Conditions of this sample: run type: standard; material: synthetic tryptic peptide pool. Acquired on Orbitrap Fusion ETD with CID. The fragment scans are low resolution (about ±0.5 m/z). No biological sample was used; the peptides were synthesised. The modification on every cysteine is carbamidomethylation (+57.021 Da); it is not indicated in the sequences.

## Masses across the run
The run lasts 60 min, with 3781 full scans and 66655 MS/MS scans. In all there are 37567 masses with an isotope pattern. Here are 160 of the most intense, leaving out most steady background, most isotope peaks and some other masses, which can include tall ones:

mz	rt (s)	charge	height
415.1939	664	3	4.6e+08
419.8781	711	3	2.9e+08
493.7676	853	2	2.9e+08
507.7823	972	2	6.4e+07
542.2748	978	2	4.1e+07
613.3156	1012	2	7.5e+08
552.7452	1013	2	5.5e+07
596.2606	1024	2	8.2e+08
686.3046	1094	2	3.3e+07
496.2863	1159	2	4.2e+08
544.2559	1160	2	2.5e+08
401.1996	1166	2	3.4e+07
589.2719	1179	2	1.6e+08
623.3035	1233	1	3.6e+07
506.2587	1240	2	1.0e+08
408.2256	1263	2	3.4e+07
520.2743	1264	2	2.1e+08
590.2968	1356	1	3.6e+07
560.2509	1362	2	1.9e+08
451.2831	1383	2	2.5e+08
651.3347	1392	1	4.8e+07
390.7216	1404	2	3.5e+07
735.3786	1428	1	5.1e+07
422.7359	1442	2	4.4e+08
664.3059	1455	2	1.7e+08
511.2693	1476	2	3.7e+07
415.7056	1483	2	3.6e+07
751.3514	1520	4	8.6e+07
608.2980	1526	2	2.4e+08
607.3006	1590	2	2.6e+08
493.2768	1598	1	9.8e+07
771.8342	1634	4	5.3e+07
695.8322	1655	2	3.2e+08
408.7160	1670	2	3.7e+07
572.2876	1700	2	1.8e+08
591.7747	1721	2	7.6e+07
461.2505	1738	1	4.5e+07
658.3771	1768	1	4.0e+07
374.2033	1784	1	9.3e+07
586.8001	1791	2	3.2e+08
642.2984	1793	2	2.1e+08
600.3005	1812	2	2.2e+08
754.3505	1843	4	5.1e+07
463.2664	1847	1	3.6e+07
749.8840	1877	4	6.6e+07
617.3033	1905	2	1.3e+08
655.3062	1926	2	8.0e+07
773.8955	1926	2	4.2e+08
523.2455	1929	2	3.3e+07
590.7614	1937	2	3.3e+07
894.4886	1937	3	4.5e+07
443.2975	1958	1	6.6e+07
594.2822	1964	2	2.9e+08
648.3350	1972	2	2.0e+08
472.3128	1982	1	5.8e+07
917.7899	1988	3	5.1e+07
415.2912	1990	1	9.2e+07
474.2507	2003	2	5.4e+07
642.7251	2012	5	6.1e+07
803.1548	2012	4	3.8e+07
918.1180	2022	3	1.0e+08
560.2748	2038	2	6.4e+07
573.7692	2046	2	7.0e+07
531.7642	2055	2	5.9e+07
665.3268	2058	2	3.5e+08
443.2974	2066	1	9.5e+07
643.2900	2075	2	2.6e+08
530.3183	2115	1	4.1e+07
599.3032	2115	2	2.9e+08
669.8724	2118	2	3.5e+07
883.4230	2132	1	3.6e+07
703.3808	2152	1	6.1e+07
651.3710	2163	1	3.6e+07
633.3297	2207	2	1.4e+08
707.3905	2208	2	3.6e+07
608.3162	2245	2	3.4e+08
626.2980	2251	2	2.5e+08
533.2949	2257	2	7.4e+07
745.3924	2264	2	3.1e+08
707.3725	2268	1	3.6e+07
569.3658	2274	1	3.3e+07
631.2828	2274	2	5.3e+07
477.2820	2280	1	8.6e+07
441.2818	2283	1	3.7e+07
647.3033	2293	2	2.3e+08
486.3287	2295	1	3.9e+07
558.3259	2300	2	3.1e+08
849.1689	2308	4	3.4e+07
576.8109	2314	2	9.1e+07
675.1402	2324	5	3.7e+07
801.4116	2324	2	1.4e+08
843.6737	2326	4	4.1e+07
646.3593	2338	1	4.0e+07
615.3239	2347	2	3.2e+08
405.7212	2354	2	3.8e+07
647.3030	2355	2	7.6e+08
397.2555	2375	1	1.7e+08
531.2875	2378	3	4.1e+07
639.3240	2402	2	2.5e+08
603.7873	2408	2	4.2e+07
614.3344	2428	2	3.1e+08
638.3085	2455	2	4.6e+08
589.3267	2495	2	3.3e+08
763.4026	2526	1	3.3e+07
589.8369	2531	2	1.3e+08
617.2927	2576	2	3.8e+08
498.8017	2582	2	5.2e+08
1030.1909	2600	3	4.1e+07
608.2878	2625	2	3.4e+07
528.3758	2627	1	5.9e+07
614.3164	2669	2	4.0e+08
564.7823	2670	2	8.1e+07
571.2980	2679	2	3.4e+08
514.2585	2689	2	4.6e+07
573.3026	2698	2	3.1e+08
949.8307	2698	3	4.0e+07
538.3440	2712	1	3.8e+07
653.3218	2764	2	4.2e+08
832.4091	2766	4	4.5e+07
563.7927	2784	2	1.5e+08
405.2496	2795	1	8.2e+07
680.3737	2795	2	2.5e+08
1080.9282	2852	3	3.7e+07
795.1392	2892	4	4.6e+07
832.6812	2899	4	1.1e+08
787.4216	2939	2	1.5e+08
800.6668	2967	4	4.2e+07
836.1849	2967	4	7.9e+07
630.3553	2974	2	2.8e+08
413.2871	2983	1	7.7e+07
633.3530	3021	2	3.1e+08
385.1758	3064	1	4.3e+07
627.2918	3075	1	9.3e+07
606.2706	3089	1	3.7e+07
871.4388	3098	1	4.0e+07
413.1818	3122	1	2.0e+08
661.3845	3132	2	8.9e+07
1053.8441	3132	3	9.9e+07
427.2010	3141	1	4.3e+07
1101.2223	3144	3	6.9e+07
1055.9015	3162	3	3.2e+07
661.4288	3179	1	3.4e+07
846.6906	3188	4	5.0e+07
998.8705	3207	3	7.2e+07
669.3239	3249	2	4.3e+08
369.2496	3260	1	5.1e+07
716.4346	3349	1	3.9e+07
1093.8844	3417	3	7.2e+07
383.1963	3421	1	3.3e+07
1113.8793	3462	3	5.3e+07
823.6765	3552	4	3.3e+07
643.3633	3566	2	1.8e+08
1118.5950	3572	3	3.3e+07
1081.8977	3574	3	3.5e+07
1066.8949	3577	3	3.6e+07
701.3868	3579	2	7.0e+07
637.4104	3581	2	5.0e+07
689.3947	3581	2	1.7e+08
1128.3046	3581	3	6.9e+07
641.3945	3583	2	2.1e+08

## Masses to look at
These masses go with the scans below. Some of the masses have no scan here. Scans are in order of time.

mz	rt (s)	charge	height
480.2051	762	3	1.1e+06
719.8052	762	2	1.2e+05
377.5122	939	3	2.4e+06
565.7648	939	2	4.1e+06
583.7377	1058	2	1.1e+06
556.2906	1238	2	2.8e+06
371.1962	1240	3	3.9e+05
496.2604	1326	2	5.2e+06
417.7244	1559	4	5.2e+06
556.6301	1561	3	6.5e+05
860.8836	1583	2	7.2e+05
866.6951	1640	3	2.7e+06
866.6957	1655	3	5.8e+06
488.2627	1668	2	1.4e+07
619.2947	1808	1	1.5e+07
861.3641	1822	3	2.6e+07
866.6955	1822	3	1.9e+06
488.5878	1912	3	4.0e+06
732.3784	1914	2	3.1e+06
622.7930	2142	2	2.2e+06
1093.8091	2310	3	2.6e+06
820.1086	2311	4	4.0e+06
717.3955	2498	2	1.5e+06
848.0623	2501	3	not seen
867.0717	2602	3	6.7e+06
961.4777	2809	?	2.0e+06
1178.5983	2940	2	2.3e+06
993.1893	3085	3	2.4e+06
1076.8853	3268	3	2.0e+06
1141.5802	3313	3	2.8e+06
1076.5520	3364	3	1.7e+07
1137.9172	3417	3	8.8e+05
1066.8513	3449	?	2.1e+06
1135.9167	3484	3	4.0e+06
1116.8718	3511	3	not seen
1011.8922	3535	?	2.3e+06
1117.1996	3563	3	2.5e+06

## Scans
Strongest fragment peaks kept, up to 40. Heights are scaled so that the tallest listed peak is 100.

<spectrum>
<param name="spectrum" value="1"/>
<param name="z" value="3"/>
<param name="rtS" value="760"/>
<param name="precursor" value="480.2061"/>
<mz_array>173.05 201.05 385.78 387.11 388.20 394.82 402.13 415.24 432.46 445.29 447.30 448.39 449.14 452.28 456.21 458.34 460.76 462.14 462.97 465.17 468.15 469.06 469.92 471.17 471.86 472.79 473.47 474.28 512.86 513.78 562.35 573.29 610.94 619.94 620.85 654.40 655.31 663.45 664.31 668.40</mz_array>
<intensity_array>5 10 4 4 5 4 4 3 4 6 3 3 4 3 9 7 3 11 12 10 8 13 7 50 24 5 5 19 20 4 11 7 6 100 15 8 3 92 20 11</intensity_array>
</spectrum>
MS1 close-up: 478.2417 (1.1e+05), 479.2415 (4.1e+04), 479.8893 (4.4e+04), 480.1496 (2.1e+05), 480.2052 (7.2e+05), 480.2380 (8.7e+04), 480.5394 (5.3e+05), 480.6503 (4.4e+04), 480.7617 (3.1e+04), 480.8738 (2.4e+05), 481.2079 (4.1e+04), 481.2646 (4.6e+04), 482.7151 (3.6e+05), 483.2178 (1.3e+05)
Annotation: a2 = 173.05; b2 = 201.05; b4 = 415.24; b5-18 or y9-18^2+ = 468.15; parent-18^3+ = 474.28; y10^2+ = 512.86; y11^2+ = 562.35; y12^2+ = 619.94; y13-18^2+ = 654.40; y13^2+ = 663.45
Assignment: ISDVAGPHGDHSCS, 90%

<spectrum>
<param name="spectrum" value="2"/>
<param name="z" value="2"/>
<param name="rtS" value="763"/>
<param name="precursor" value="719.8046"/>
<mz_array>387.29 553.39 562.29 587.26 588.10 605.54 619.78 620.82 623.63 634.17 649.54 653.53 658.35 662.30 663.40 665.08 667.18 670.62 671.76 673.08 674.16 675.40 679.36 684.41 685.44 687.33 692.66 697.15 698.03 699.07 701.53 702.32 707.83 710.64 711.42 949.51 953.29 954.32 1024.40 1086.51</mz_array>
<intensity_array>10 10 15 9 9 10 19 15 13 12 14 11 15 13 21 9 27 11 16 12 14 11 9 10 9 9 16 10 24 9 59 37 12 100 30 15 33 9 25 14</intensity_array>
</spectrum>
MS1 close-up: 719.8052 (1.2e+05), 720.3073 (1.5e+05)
The same neutral mass as scan 1, at another charge and at about the same time. Shared peaks include scan 1's y11^2+, y12^2+ and y13^2+.
Annotation: a4 = 387.29; y11^2+ = 562.29; y5-18 or b12^2+ = 587.26; y12^2+ = 619.78; y6 = 662.30; y13^2+ = 663.40; parent-18^2+ = 710.64; b10 = 949.51; y9 = 953.29; y9 M+1 = 954.32; y10 = 1024.40; b11 = 1086.51
Assignment: ISDVAGPHGDHSCS, 99%

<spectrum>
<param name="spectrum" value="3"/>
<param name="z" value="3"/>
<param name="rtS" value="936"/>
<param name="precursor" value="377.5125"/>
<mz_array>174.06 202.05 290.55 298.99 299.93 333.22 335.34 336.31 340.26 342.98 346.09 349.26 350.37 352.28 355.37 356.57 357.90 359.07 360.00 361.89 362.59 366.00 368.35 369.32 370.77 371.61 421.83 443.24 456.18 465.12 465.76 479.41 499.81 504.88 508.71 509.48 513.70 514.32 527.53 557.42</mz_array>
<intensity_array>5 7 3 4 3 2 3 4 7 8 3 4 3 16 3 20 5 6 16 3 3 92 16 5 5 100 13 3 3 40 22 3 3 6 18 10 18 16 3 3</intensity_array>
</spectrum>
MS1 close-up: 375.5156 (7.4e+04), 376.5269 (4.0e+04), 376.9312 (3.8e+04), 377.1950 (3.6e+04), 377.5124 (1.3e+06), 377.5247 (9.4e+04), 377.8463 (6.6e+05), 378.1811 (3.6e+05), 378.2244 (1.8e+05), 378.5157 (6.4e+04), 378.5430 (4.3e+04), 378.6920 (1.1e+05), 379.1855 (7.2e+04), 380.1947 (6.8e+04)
Annotation: a2 = 174.06; b2 = 202.05; parent-18^3+ = 371.61; y7^2+ = 421.83; y4 = 443.24; y8^2+ = 465.12; y9^2+ = 508.71
Assignment: NSSYVHSSLH, 99%

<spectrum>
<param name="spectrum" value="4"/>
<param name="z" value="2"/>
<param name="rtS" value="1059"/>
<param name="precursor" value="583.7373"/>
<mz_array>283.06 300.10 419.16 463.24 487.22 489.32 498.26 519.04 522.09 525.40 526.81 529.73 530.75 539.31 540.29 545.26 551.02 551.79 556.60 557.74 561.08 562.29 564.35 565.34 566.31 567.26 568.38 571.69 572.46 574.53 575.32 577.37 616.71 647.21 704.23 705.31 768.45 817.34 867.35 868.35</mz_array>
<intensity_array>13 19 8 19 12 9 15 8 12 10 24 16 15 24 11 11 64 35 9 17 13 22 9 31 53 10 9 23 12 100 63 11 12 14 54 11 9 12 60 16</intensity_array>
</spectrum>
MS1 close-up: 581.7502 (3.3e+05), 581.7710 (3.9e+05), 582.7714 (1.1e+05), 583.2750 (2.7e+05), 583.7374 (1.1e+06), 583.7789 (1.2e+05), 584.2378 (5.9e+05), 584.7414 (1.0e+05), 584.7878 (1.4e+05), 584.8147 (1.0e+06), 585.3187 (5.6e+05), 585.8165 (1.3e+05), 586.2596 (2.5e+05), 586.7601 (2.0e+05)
Annotation: b3-17 = 283.06; b3 = 300.10; b4 = 463.24; y4 = 487.22; y8^2+ = 498.26; y9^2+ = 526.81; parent-18^2+ = 574.53; y5 = 647.21; y6 = 704.23; y6 M+1 = 705.31; b7 = 817.34; y7 = 867.35; y7 M+1 = 868.35
Assignment: NGQYGCHPYA, 99%

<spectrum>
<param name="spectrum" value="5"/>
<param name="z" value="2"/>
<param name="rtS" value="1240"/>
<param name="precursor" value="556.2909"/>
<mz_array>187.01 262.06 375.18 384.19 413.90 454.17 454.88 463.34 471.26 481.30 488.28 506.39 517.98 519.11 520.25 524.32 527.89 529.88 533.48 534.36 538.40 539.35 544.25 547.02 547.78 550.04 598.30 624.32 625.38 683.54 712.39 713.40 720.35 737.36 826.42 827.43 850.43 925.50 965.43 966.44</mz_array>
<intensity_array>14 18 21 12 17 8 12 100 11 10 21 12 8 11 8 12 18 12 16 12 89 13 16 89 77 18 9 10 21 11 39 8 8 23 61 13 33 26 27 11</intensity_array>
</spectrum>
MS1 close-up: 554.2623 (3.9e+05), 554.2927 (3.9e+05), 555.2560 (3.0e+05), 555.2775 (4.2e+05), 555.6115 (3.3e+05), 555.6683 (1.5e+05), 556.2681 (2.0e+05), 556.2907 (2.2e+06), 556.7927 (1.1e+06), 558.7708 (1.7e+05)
Annotation: b2 = 187.01; y2 = 262.06; y3 = 375.18; y7^2+ = 413.90; y8^2+ = 463.34; y4-17 = 471.26; y4 = 488.28; y9^2+ = 527.89; parent-18^2+ = 547.02; b6 = 624.32; y5 = 625.38; y6 = 712.39; y6 M+1 = 713.40; b7-17 = 720.35; b7 = 737.36; y7 = 826.42; y7 M+1 = 827.43; b8 = 850.43; y8 = 925.50; b9 = 965.43; b9 M+1 = 966.44
Assignment: GEVNSHLLDK, 99%

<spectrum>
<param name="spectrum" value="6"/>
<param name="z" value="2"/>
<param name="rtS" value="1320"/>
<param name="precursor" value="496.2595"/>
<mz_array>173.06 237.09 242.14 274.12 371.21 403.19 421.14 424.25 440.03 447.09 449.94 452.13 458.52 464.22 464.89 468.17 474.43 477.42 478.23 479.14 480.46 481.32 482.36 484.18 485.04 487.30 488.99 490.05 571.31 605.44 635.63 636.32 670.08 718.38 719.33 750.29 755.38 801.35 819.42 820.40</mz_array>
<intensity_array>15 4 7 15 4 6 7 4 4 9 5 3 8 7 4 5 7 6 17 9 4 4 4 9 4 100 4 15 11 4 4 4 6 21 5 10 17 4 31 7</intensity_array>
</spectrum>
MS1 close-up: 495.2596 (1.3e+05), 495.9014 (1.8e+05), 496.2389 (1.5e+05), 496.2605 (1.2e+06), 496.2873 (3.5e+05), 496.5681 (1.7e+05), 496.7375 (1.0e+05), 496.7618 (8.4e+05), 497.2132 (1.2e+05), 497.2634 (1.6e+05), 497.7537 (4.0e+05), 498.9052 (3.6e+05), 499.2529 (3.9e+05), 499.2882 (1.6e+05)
Annotation: y2 = 173.06; b2 = 242.14; y3 = 274.12; b3 = 371.21; y4-18 = 403.19; y4 = 421.14; parent-18^2+ = 487.30; b5 = 571.31; b6 = 718.38; b6 M+1 = 719.33; y7 = 750.29; b7-18 = 801.35; b7 = 819.42; b7 M+1 = 820.40
Assignment: LKESLM(+15.99)TPG, 99%

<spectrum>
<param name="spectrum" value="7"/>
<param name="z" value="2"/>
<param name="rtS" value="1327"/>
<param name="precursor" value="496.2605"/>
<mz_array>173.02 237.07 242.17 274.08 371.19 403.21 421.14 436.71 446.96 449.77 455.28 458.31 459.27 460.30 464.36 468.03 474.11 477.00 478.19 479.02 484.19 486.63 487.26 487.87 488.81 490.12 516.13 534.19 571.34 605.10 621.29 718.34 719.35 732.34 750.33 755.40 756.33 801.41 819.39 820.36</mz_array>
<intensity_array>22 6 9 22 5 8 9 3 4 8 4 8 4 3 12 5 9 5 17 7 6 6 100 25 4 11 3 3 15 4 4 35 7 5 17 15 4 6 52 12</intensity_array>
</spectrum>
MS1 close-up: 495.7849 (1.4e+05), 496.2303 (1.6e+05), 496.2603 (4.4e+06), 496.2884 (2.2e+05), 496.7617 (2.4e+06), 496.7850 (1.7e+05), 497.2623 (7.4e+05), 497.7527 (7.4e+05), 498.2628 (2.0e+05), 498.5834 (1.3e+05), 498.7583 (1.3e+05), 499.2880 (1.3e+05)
The same precursor as scan 6 and at about the same time. Shared peaks include that scan's b3, b5, b6, b7, y2, y3, y4 and y7.
Annotation: y2 = 173.02; b2 = 242.17; y3 = 274.08; b3 = 371.19; y4-18 = 403.21; y4 = 421.14; b4 = 458.31; parent-18^2+ = 487.26; y5-18 = 516.13; y5 = 534.19; b5 = 571.34; y6 = 621.29; b6 = 718.34; b6 M+1 = 719.35; y7-18 = 732.34; y7 = 750.33; b7-18 = 801.41; b7 = 819.39; b7 M+1 = 820.36
Assignment: LKESLM(+15.99)TPG, 99%

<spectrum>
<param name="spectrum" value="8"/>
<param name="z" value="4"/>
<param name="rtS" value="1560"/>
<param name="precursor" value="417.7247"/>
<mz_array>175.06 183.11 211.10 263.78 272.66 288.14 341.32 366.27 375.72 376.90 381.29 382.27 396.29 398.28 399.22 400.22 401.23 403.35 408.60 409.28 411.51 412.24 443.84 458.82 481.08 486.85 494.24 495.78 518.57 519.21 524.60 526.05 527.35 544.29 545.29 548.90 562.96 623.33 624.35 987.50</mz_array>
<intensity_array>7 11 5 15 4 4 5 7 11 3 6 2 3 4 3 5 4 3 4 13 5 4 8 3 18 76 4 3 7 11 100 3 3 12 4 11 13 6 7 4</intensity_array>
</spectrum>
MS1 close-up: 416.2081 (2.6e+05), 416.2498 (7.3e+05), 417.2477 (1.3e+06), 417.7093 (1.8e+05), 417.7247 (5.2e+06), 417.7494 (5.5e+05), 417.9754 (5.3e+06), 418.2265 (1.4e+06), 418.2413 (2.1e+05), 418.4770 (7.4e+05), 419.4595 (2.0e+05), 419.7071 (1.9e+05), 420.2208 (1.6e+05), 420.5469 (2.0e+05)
Annotation: y1 = 175.06; a2 = 183.11; b2 = 211.10; y4^2+ = 272.66; y2 = 288.14; y5^2+ = 341.32; b9^3+ = 375.72; y3-18 = 398.28; y7^2+ = 412.24; y10^3+ = 443.84; b7^2+ = 458.82; y11^3+ = 486.85; b8^2+ = 494.24; y12^3+ = 524.60; y4-17 = 527.35; y4 = 544.29; y4 M+1 = 545.29; b9^2+ = 562.96; b8 = 987.50
Assignment: PLERYWAAHQQLR, 99%

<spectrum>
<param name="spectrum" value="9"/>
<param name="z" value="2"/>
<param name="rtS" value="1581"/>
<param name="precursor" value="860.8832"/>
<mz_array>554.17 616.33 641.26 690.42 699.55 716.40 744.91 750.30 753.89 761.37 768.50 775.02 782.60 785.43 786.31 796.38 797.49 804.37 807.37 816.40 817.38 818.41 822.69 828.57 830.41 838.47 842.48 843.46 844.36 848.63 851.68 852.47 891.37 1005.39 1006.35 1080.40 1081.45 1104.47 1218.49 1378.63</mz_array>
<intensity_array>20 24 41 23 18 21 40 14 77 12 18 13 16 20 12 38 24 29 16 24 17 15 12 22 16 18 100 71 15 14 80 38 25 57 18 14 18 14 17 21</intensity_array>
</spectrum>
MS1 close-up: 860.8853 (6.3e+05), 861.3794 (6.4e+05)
Annotation: y4 = 554.17; y5 = 641.26; b6 = 716.40; y12-18^2+ = 744.91; y12^2+ = 753.89; y6 = 804.37; b7 = 830.41; parent-18^2+ = 851.68; y7 = 891.37; y8 = 1005.39; y8 M+1 = 1006.35; b9 = 1080.40; y9 = 1104.47; y10 = 1218.49; y11 = 1378.63
Assignment: TLQCNVNSYSSYER, 99%

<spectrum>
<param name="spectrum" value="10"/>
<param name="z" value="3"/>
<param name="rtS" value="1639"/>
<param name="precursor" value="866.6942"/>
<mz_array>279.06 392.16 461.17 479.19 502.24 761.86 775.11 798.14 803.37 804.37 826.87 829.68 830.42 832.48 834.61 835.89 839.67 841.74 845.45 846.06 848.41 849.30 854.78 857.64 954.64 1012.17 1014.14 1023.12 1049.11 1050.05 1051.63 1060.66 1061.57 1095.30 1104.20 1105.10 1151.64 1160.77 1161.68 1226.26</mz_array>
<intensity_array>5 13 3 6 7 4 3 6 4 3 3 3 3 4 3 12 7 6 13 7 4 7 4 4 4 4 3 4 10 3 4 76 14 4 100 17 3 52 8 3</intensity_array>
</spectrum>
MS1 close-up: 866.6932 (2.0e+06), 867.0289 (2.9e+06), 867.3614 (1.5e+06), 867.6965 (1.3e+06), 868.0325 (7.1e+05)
Annotation: b2 = 279.06; b3 = 392.16; b4-18 = 461.17; b4 = 479.19; y5 = 502.24; y15^2+ = 761.86; y17^2+ = 854.78; y19^2+ = 954.64; y20^2+ = 1012.17; b20^2+ = 1049.11; y21^2+ = 1060.66; y22^2+ = 1104.20; y23-18^2+ = 1151.64; y23^2+ = 1160.77; y24^2+ = 1226.26
Assignment: M(+15.99)MLSPDQAADSDHPSSAHSDPESLG, 55%; else MM(+15.99)LSPDQAADSDHPSSAHSDPESLG, 35%
Localization is not certain.

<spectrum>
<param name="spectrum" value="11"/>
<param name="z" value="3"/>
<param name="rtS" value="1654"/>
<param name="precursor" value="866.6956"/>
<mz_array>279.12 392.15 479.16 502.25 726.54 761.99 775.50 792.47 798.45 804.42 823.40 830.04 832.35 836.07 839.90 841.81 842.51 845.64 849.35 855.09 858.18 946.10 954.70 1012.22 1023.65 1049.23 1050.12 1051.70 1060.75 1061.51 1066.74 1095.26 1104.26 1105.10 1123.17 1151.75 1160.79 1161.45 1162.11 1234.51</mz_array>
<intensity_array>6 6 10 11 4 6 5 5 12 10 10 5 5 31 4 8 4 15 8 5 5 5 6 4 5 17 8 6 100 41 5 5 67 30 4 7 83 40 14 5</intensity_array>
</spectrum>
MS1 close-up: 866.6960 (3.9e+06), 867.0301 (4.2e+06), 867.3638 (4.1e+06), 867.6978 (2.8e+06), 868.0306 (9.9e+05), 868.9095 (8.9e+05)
Annotation: b2 = 279.12; b3 = 392.15; b4 = 479.16; y5 = 502.25; y15^2+ = 761.99; b23^3+ = 804.42; y8-18 = 823.40; y17^2+ = 855.09; y19^2+ = 954.70; y20^2+ = 1012.22; b20^2+ = 1049.23; y21^2+ = 1060.75; y22^2+ = 1104.26; y23^2+ = 1160.79; b22^2+ = 1162.11
Assignment: M(+15.99)MLSPDQAADSDHPSSAHSDPESLG, 45%; else MM(+15.99)LSPDQAADSDHPSSAHSDPESLG, 45%
Localization is not certain.

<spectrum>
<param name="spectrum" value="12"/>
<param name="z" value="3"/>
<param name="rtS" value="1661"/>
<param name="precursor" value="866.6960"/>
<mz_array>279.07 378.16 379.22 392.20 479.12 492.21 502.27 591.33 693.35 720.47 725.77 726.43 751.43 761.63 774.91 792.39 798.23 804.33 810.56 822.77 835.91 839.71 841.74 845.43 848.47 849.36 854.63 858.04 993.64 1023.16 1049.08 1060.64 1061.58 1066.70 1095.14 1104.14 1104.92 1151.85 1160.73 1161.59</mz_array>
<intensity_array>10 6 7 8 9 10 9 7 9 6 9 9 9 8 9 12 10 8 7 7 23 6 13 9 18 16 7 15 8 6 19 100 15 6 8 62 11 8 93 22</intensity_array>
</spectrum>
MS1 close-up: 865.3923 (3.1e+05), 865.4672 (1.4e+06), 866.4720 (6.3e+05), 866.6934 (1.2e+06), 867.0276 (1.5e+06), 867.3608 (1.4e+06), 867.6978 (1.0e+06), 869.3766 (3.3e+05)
Annotation: b2 = 279.07; b3 = 392.20; b4 = 479.12; y5 = 502.27; b23^3+ = 804.33; y16-18^2+ = 810.56; b24^3+ = 841.74; b20^2+ = 1049.08; y21^2+ = 1060.64; y22-18^2+ = 1095.14; y22^2+ = 1104.14; y23^2+ = 1160.73
Assignment: M(+15.99)MLSPDQAADSDHPSSAHSDPESLG, 50%; else MM(+15.99)LSPDQAADSDHPSSAHSDPESLG, 40%
Localization is not certain.

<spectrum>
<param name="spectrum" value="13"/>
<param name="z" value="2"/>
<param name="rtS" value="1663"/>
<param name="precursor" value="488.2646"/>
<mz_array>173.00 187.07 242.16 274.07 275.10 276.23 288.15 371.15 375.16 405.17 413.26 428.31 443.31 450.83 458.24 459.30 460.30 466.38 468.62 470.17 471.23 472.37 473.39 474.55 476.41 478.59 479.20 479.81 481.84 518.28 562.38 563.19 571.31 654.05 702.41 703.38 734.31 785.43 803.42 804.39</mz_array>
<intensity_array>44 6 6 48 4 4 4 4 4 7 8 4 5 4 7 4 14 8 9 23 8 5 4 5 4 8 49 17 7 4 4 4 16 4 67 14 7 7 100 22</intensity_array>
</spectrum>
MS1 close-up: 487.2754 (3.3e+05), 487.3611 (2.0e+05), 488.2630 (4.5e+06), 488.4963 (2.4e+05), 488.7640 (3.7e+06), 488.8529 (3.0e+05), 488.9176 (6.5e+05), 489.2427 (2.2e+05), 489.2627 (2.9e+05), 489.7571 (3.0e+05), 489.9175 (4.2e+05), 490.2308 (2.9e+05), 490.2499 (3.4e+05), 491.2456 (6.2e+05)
Relative to scan 6, this peptide measures about 15.99 Da lighter. Recurring here: that scan's b2, b3, b5, y2 and y3. Moved by the same mass: scan 6's b6 to 702.41, b7 to 803.42, y4 to 405.17, y7 to 734.31.
Annotation: y2 = 173.00; b2 = 242.16; y3 = 274.07; b3 = 371.15; y4 = 405.17; b4 = 458.24; parent-18^2+ = 479.20; y5 = 518.28; b5 = 571.31; b6 = 702.41; b6 M+1 = 703.38; y7 = 734.31; b7-18 = 785.43; b7 = 803.42; b7 M+1 = 804.39
Assignment: LKESLMTPG, 99%

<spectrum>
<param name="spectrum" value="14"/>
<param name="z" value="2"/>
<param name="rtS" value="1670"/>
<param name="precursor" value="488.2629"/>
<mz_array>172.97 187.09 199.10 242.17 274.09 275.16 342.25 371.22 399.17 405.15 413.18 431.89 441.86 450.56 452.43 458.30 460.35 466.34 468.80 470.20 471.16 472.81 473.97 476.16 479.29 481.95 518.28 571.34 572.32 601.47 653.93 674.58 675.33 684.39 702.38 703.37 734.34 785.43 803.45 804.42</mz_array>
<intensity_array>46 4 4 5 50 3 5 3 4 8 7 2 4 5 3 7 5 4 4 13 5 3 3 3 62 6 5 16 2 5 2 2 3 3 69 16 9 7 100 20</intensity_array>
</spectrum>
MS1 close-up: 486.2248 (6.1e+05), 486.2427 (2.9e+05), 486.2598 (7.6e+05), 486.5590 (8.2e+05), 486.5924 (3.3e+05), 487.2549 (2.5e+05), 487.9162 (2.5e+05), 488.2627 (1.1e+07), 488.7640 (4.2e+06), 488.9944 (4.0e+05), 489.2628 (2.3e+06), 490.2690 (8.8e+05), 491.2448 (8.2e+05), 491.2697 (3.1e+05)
Same precursor as scan 13 and at about the same time. The peaks in common include that scan's b5, b6, b7, y2, y3, y4, y5 and y7.
Annotation: y2 = 172.97; b2 = 242.17; y3 = 274.09; b3 = 371.22; y4 = 405.15; b4 = 458.30; parent-18^2+ = 479.29; y5 = 518.28; b5 = 571.34; b5 M+1 = 572.32; b6-18 = 684.39; b6 = 702.38; b6 M+1 = 703.37; y7 = 734.34; b7-18 = 785.43; b7 = 803.45; b7 M+1 = 804.42
Assignment: LKESLMTPG, 99%

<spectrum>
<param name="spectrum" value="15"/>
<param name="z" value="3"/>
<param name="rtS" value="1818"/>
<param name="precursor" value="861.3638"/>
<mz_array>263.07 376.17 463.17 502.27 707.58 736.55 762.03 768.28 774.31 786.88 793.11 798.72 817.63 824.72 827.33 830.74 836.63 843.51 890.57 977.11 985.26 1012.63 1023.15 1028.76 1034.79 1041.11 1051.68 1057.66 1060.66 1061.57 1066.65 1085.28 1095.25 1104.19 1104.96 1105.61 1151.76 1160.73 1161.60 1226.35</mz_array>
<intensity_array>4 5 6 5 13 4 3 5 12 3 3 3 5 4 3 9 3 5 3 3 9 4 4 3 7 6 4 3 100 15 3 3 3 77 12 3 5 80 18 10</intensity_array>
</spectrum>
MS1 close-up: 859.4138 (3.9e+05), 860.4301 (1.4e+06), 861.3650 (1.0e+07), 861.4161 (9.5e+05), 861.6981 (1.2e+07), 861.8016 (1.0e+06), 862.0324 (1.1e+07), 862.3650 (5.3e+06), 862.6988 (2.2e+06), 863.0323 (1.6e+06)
Annotation: b2 = 263.07; b3 = 376.17; b4 = 463.17; y5 = 502.27; y21^3+ = 707.58; y15^2+ = 762.03; y23^3+ = 774.31; b24-18^3+ or b24-17^3+ = 830.74; y18^2+ = 890.57; b20^2+ = 1041.11; y21^2+ = 1060.66; y22^2+ = 1104.19; y23^2+ = 1160.73; y24^2+ = 1226.35
Assignment: MMLSPDQAADSDHPSSAHSDPESLG, 90%

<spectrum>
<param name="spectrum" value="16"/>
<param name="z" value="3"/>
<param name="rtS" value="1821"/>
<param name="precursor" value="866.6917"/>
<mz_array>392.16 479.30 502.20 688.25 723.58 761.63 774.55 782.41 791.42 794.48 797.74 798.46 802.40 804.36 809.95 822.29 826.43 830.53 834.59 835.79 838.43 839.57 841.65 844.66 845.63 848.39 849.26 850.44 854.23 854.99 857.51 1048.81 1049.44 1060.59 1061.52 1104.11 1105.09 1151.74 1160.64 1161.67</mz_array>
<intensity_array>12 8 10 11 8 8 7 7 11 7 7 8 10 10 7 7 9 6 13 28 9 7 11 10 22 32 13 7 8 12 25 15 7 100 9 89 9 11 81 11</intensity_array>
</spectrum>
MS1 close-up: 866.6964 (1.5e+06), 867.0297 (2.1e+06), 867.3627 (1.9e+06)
Against scan 15, the neutral mass is about 15.98 Da heavier. Recurring here: scan 15's y5, y15^2+, y21^2+, y22^2+ and y23^2+. Shifted by that mass, divided by the ion's charge: scan 15's b3 to 392.16, b20^2+ to 1048.81.
Annotation: b3 = 392.16; y5 = 502.20; y15^2+ = 761.63; b15-18^2+ or a7 = 791.42; b7-17 = 802.40; b23^3+ = 804.36; y8 or b24^3+ = 841.65; y17^2+ = 854.99; b20^2+ = 1048.81; y21^2+ = 1060.59; y22^2+ = 1104.11; y23-18^2+ = 1151.74; y23^2+ = 1160.64
Assignment: M(+15.99)MLSPDQAADSDHPSSAHSDPESLG, 50%; else MM(+15.99)LSPDQAADSDHPSSAHSDPESLG, 40%
Localization is not certain.

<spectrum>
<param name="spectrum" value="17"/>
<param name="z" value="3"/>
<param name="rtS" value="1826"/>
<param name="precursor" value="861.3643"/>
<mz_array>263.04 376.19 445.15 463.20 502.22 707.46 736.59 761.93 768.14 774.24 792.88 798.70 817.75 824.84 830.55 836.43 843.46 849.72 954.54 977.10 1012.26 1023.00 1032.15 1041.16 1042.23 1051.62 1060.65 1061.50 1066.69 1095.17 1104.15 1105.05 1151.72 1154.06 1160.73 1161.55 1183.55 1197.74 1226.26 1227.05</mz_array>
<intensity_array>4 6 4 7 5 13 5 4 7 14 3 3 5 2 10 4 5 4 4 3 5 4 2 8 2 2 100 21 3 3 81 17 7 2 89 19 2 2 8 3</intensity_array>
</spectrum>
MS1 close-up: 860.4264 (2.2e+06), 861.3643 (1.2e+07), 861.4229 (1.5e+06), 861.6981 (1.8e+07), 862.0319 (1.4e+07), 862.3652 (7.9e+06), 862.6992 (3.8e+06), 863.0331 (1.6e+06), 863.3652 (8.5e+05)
Same precursor as scan 15 and at about the same time. The peaks in common include scan 15's y5, y15^2+, y21^2+, y21^3+, y22^2+, y23^2+, y23^3+ and y24^2+.
Annotation: b2 = 263.04; b3 = 376.19; b4-18 = 445.15; b4 = 463.20; y5 = 502.22; y21^3+ = 707.46; y15^2+ = 761.93; y23^3+ = 774.24; b24-18^3+ = 830.55; y19^2+ = 954.54; b20^2+ = 1041.16; y21-18^2+ = 1051.62; y21^2+ = 1060.65; y22^2+ = 1104.15; b22^2+ = 1154.06; y23^2+ = 1160.73; y12 = 1183.55; b23^2+ = 1197.74; y24^2+ = 1226.26
Assignment: MMLSPDQAADSDHPSSAHSDPESLG, 90%

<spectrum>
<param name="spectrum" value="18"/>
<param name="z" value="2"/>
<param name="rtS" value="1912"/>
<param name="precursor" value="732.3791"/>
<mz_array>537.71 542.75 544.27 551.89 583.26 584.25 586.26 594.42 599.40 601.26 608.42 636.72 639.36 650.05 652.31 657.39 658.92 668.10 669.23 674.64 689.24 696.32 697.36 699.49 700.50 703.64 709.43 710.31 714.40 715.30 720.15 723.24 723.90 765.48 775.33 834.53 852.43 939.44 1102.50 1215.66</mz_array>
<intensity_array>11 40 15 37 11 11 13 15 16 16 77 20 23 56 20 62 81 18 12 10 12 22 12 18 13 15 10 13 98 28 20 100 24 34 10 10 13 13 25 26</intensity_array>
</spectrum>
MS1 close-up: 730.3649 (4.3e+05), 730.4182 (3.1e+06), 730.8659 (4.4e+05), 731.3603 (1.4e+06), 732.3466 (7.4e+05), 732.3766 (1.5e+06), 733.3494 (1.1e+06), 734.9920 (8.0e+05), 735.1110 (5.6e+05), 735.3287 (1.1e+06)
Annotation: b10^2+ = 551.89; b11^2+ = 608.42; b6 = 652.31; b12^2+ = 658.92; y6 = 699.49; parent-18^2+ = 723.24; b7 = 765.48; b8-18 = 834.53; b8 = 852.43; b9 = 939.44; b10 = 1102.50; b11 = 1215.66
Assignment: TARHSVLSSYLTE, 99%

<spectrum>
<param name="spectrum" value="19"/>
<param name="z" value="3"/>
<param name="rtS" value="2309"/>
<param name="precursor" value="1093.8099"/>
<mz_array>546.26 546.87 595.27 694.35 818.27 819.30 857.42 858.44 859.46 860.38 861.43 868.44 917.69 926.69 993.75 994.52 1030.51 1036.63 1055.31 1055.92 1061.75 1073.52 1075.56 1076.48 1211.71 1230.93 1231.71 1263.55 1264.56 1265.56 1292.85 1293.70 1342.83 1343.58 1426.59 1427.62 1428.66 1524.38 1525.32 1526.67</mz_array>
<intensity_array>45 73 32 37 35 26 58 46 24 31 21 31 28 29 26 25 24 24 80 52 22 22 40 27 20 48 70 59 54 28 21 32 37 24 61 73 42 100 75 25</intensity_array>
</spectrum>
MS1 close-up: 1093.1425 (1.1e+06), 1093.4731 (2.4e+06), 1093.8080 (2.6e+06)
Annotation: y5 = 595.27; y6 = 694.35; b7 = 818.27; y7 = 857.42; b17-18^2+ or b17-17^2+ = 917.69; b17^2+ = 926.69; y18^2+ or b19^2+ = 1036.63; y9-18 = 1073.52; y22^2+ = 1230.93; y11 = 1263.55; y11 M+1 = 1264.56; b23^2+ = 1292.85; y12 = 1426.59
Assignment: N(+0.98)GQYGCHPYAGTATCLVYGDPHYVTFDGR picked at isotope +2, 85%; else another sequence or form, 15%

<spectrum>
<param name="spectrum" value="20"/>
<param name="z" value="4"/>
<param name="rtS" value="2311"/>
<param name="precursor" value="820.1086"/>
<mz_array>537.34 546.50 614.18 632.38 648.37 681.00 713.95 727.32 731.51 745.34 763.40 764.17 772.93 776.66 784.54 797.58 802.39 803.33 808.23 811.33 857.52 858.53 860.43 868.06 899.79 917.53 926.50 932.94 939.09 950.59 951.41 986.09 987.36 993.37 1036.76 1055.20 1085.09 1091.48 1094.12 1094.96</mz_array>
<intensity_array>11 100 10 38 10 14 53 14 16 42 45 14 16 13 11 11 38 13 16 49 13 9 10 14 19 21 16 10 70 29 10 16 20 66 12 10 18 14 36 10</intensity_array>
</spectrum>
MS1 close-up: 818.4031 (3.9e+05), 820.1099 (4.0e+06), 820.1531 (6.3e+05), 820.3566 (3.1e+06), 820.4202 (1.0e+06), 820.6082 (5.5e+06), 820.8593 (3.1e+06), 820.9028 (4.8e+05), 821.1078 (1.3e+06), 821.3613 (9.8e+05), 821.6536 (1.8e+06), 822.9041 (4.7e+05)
Annotation: y9^2+ = 546.50; y11^2+ = 632.38; y12^2+ = 713.95; b14-18^2+ = 731.51; y13^2+ = 763.40; y7 = 857.52; b16-18^2+ = 868.06; y15^2+ = 899.79; b17-18^2+ = 917.53; b17^2+ = 926.50; y25^3+ = 939.09; y16^2+ = 950.59; y17^2+ = 986.09; y26^3+ = 993.37; y18^2+ or b19^2+ = 1036.76; b20-18^2+ = 1085.09; y9 = 1091.48; b20^2+ = 1094.12
Assignment: N(+0.98)GQYGCHPYAGTATCLVYGDPHYVTFDGR, 60%; else NGQ(+0.98)YGCHPYAGTATCLVYGDPHYVTFDGR, 15%; else another sequence or form, 25%
Localization is not certain.

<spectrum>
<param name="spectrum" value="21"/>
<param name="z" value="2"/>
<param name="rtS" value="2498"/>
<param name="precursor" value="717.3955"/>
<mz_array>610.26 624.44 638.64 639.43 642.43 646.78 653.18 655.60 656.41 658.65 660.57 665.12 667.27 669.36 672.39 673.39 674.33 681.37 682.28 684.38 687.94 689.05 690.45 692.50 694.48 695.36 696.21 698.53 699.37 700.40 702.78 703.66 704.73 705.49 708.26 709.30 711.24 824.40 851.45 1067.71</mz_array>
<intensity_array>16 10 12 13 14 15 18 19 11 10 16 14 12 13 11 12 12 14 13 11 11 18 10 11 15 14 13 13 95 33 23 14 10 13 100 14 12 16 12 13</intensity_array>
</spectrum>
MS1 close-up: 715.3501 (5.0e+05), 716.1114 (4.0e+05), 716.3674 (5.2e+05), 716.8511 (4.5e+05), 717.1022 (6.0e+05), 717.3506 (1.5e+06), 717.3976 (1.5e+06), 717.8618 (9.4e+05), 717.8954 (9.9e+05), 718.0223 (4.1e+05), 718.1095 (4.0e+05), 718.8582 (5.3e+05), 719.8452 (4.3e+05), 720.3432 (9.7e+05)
Annotation: b6 = 610.26; b7-18 = 705.49; parent-18^2+ = 708.26; y7 = 711.24; y8 = 824.40; b8 = 851.45; b10 = 1067.71
Assignment: AQILALLKSESSSS, 80%; else another sequence or form, 20%

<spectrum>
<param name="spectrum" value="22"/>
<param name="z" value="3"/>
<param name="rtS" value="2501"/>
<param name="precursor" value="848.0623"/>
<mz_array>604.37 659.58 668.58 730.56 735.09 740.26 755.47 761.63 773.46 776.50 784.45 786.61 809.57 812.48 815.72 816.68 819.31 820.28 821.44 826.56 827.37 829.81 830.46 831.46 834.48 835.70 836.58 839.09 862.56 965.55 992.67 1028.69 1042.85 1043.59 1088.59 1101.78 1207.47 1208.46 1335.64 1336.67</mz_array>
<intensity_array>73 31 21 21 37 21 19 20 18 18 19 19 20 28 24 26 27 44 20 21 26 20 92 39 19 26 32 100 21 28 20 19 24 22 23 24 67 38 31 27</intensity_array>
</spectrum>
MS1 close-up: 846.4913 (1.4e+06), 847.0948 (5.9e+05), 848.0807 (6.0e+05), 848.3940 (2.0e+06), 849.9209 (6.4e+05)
Annotation: y9^2+ = 604.37; b13-18^2+ = 659.58; b13^2+ = 668.58; y13-18^2+ = 776.50; y6 or b7 = 819.31; y15^2+ or b16^2+ = 862.56; y18^2+ = 1042.85; y9 = 1207.47; y9 M+1 = 1208.46; b13 = 1335.64; b13 M+1 = 1336.67
Assignment: LKESLM(+15.99)TPGSGAFPYQSDFWQH, 60%; else another sequence or form, 40%

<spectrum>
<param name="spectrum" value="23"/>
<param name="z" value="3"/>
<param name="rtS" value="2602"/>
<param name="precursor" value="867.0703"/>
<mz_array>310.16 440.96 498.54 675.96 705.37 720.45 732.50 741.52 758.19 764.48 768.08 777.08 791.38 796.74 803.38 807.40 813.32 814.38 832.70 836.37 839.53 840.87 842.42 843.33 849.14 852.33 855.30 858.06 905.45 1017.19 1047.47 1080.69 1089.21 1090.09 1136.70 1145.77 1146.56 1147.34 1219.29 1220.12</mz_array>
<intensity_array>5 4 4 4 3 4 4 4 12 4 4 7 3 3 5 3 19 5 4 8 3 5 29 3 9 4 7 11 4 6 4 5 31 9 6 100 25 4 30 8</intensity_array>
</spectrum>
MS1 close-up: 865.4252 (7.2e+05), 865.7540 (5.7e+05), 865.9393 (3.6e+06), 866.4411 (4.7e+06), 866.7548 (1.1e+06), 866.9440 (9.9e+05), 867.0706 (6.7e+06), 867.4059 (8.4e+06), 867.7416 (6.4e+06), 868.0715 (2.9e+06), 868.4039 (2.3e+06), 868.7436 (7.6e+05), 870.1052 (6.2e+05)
Annotation: y3 = 310.16; b12-18^2+ = 675.96; b13-18^2+ = 732.50; b13^2+ = 741.52; b22-18^3+ = 758.19; b14^2+ = 777.08; y8 = 791.38; b23^3+ = 813.32; b16^2+ = 840.87; b24^3+ = 842.42; b19^2+ = 1017.19; y11 = 1047.47; b21^2+ = 1089.21; b22-18^2+ = 1136.70; b22^2+ = 1145.77; b23^2+ = 1219.29
Assignment: NYAFTMHYPAATLAGAQSHGSIFSG, 90%

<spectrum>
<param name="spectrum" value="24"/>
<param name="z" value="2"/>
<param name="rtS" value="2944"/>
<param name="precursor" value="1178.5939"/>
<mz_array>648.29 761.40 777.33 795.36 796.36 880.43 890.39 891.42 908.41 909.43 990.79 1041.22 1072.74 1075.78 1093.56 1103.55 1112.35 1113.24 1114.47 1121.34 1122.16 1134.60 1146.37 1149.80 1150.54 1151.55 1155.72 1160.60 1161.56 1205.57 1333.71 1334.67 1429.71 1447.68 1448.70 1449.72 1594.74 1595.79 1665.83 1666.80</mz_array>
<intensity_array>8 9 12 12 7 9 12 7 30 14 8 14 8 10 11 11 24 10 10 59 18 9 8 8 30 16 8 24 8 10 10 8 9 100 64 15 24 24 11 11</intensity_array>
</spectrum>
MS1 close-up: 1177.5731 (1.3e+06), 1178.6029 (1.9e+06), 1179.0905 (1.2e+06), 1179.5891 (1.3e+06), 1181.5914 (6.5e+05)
Annotation: b8 = 761.40; a9 = 880.43; b9-18 = 890.39; b9 = 908.41; b9 M+1 = 909.43; b21^2+ = 1041.22; y11 = 1151.55; b12 = 1205.57; y13-18 = 1333.71; y13-18 M+1 = 1334.67; y14 = 1448.70; y14 M+1 = 1449.72; y15 = 1595.79; y16 = 1666.80
Assignment: IPGTSAYAFPSLGPVALAEHTCP, 90%

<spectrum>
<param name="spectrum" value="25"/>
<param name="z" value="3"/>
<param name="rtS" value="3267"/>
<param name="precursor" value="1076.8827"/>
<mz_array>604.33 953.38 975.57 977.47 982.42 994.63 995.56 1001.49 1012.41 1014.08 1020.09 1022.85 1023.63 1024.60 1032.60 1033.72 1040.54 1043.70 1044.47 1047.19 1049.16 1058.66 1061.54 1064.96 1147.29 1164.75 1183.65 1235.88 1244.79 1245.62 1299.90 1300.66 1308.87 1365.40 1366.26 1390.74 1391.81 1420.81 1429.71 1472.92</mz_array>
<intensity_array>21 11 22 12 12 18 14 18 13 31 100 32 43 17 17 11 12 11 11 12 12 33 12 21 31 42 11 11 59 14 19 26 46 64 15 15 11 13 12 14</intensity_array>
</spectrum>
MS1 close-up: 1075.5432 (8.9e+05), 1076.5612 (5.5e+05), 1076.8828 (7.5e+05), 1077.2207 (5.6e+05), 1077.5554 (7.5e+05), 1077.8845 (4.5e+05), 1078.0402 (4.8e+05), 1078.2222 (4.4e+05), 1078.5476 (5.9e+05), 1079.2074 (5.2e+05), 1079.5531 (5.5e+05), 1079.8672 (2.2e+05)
Annotation: y25^3+ = 953.38; y26^3+ = 982.42; y17^2+ = 994.63; y18-18^2+ or y27-18^3+ = 1014.08; y27^3+ = 1020.09; y18^2+ = 1022.85; y28^3+ = 1043.70; y21^2+ = 1164.75; b11 = 1183.65; y22^2+ = 1244.79; y23^2+ = 1308.87; y24^2+ = 1365.40; y26^2+ = 1472.92
Assignment: VALSQLQCGLLGSAEQSFLQLEQENHSLK picked at isotope +1, 80%; else another sequence or form, 20%

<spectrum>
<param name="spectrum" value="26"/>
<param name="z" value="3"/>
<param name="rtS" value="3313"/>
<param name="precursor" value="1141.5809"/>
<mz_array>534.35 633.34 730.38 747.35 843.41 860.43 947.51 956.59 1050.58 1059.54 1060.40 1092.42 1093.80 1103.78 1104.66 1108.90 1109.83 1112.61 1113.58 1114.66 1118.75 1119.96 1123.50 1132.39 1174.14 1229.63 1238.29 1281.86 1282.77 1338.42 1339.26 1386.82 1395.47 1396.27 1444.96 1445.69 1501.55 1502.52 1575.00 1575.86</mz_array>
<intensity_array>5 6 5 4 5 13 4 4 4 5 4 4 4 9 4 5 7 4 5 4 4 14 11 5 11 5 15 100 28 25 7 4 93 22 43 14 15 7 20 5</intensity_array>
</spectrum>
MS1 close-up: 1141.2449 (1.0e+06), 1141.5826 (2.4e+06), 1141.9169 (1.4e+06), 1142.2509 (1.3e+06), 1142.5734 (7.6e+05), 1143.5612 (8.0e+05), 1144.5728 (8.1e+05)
Annotation: b4 = 534.35; b5 = 633.34; b6-17 = 730.38; b6 = 747.35; b7-17 = 843.41; b7 = 860.43; b8 = 947.51; y28^3+ = 1103.78; y20^2+ = 1174.14; y21^2+ = 1238.29; y22^2+ = 1281.86; y23^2+ = 1338.42; y24^2+ = 1395.47; y25^2+ = 1444.96; y26^2+ = 1501.55; y27^2+ = 1575.00
Assignment: ICM(+15.99)IVNISQCYLAYDETLNVLKFSAIAQK picked at isotope +1, 90%

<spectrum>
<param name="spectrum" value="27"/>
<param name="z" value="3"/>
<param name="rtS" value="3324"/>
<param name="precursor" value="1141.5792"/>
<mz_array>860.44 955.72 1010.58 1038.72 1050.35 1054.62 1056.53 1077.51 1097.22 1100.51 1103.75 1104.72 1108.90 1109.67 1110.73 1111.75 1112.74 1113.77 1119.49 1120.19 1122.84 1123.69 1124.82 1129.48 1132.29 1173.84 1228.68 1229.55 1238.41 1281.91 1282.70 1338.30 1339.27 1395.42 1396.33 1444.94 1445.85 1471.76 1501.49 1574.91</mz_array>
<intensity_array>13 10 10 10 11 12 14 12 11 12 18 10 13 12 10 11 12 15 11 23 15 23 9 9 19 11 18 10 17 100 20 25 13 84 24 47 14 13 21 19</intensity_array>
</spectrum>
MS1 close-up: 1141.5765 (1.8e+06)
Annotation: b7 = 860.44; y28^3+ = 1103.75; y21^2+ = 1238.41; y22^2+ = 1281.91; y23^2+ = 1338.30; y24^2+ = 1395.42; y25^2+ = 1444.94; y26^2+ = 1501.49
Assignment: ICM(+15.99)IVNISQCYLAYDETLNVLKFSAIAQK picked at isotope +1, 90%

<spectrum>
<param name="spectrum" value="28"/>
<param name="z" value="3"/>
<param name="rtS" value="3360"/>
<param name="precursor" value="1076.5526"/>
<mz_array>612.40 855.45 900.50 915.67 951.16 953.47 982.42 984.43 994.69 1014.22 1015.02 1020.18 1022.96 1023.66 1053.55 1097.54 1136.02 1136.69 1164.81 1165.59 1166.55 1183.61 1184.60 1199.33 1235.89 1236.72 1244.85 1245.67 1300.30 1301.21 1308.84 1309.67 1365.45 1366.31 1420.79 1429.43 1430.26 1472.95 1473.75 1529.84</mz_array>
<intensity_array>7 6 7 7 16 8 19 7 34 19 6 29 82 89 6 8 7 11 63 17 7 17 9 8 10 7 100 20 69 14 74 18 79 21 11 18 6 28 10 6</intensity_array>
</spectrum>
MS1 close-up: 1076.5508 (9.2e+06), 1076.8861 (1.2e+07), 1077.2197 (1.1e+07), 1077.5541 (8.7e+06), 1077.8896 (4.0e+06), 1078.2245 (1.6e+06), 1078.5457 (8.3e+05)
Annotation: b6 = 612.40; y7 = 855.45; b8 = 900.50; y15^2+ = 915.67; y16^2+ = 951.16; y25^3+ = 953.47; y26^3+ = 982.42; y8 = 984.43; y17^2+ = 994.69; y27^3+ = 1020.18; y18^2+ = 1022.96; b10-17 = 1053.55; y9 = 1097.54; y20^2+ = 1136.02; y21^2+ = 1164.81; b11 = 1183.61; b11 M+1 = 1184.60; y22-18^2+ = 1235.89; y22^2+ = 1244.85; y23^2+ = 1308.84; y24^2+ = 1365.45; y25^2+ = 1429.43; y26^2+ = 1472.95
Assignment: VALSQLQCGLLGSAEQSFLQLEQENHSLK, 99%

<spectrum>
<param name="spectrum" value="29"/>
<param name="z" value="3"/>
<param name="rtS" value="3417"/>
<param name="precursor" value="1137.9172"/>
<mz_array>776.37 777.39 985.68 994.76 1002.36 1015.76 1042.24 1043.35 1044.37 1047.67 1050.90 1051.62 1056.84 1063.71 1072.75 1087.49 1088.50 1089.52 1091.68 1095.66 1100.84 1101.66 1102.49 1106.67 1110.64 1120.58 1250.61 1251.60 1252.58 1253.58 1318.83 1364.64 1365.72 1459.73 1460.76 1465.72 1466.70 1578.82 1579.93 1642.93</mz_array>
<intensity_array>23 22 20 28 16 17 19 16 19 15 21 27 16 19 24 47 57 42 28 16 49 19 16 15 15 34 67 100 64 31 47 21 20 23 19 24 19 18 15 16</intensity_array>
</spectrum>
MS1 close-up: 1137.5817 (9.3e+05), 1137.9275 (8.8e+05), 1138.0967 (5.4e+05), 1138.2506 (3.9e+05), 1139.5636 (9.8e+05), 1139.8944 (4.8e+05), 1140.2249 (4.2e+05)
Annotation: b6 = 776.37; y26^3+ = 994.76; y17^2+ = 1047.67; y27^3+ = 1056.84; y9 = 1087.49; y10 = 1250.61
Assignment: KNWFSLPVTATAENCILTIYPYMAIHLDK picked at isotope +2, 55%; else another sequence or form, 45%

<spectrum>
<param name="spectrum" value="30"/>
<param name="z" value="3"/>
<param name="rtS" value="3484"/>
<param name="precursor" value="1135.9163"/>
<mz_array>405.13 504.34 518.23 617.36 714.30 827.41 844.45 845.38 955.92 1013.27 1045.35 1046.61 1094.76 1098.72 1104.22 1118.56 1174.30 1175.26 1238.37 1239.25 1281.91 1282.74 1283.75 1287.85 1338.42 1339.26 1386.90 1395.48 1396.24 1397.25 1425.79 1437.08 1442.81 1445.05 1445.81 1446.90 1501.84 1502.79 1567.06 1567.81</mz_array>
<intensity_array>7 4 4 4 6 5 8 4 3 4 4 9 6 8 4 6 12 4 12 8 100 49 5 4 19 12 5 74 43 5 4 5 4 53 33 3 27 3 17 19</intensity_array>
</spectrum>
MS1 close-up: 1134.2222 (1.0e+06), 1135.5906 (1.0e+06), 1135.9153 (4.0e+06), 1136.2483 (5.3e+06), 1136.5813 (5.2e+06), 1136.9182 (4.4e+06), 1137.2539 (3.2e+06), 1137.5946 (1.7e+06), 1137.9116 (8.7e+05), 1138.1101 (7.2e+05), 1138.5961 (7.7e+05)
Annotation: b3 = 405.13; b4 = 518.23; b6-17 = 714.30; b7-17 = 827.41; b7 = 844.45; b7 M+1 = 845.38; y17^2+ = 955.92; y20^2+ = 1174.30; y21^2+ = 1238.37; y22^2+ = 1281.91; y23^2+ = 1338.42; y24^2+ or b23^2+ = 1395.48; y25^2+ = 1445.05; y27^2+ = 1567.06
Assignment: ICMIVNISQCYLAYDETLNVLKFSAIAQK, 90%

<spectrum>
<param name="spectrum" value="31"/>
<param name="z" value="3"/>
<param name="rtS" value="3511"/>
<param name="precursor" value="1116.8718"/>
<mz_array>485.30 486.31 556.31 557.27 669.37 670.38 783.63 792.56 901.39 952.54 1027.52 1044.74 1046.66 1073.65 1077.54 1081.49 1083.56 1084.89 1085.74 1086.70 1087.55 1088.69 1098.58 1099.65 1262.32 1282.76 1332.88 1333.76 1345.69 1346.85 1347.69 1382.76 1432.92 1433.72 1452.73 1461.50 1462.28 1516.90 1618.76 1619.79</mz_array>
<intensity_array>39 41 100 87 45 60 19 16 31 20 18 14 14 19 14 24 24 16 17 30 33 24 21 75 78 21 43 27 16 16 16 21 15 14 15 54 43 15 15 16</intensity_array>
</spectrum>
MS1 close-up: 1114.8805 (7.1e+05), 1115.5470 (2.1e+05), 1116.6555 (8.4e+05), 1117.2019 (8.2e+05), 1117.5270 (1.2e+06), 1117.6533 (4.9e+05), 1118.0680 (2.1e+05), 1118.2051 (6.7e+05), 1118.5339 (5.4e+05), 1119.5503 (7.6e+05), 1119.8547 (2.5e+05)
Annotation: b5 = 485.30; b15-18^2+ = 783.63; b15^2+ = 792.56; y8 = 901.39; y28^3+ = 1083.56; y18^2+ = 1086.70; y9 = 1087.55; y9 M+1 = 1088.69; y22^2+ = 1332.88; y11 = 1345.69; y11 M+1 = 1346.85; b13 = 1347.69; y24^2+ = 1432.92; y25^2+ = 1461.50; y13 = 1618.76; y13 M+1 = 1619.79
Assignment: TPTQGTVTFEDVAVHFSWEEWGLLDEAQR, 90%

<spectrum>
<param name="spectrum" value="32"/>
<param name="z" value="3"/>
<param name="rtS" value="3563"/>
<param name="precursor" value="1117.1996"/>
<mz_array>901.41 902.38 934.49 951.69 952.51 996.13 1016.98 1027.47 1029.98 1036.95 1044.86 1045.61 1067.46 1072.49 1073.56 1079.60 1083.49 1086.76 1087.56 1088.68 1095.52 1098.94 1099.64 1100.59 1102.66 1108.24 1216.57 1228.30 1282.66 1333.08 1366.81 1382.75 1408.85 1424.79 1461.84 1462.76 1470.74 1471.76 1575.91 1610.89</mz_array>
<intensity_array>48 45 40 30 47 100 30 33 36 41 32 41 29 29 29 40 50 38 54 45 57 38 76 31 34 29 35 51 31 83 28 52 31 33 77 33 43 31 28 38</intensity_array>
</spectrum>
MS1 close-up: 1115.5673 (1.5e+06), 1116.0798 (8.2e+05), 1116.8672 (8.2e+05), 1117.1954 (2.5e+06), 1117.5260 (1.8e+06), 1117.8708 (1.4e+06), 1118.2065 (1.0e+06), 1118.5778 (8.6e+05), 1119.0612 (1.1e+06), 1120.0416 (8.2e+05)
Annotation: y8 = 901.41; y15^2+ = 951.69; y17^2+ = 1036.95; b19^2+ = 1067.46; y28^3+ = 1083.49; y18^2+ = 1086.76; y9 = 1087.56; y9 M+1 = 1088.68; y10 = 1216.57; y22^2+ = 1333.08; y27^2+ = 1575.91
Assignment: TPTQGTVTFEDVAVHFSWEEWGLLDEAQR picked at isotope +1, 85%; else another sequence or form, 15%

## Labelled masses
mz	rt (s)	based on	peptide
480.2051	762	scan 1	ISDVAGPHGDHSCS
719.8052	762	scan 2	ISDVAGPHGDHSCS
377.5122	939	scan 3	NSSYVHSSLH
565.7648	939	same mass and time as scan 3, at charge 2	NSSYVHSSLH
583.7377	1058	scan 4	NGQYGCHPYA
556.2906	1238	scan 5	GEVNSHLLDK
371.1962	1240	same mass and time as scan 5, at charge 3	GEVNSHLLDK
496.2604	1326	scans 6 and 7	LKESLM(+15.99)TPG
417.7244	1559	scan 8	PLERYWAAHQQLR
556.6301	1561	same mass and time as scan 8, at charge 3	PLERYWAAHQQLR
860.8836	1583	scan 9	TLQCNVNSYSSYER
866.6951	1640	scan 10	M(+15.99)MLSPDQAADSDHPSSAHSDPESLG (site uncertain)
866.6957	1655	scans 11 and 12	M(+15.99)MLSPDQAADSDHPSSAHSDPESLG (site uncertain)
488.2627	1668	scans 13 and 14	LKESLMTPG
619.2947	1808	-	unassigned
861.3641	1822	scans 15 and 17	MMLSPDQAADSDHPSSAHSDPESLG
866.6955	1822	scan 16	M(+15.99)MLSPDQAADSDHPSSAHSDPESLG (site uncertain)
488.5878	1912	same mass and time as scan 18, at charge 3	TARHSVLSSYLTE
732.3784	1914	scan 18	TARHSVLSSYLTE
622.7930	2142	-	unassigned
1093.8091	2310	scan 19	N(+0.98)GQYGCHPYAGTATCLVYGDPHYVTFDGR picked at isotope +2
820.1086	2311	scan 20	N(+0.98)GQYGCHPYAGTATCLVYGDPHYVTFDGR (uncertain)
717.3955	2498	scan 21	AQILALLKSESSSS (uncertain)
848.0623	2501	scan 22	LKESLM(+15.99)TPGSGAFPYQSDFWQH (uncertain)
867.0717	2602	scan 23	NYAFTMHYPAATLAGAQSHGSIFSG
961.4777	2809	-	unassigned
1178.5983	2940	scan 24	IPGTSAYAFPSLGPVALAEHTCP
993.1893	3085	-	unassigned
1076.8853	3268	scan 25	VALSQLQCGLLGSAEQSFLQLEQENHSLK picked at isotope +1 (uncertain)
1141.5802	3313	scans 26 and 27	ICM(+15.99)IVNISQCYLAYDETLNVLKFSAIAQK picked at isotope +1
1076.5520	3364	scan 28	VALSQLQCGLLGSAEQSFLQLEQENHSLK
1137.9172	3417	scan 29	KNWFSLPVTATAENCILTIYPYMAIHLDK picked at isotope +2 (uncertain)
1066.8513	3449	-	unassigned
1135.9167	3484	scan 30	ICMIVNISQCYLAYDETLNVLKFSAIAQK
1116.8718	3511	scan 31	TPTQGTVTFEDVAVHFSWEEWGLLDEAQR
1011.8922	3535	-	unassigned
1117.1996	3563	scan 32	TPTQGTVTFEDVAVHFSWEEWGLLDEAQR picked at isotope +1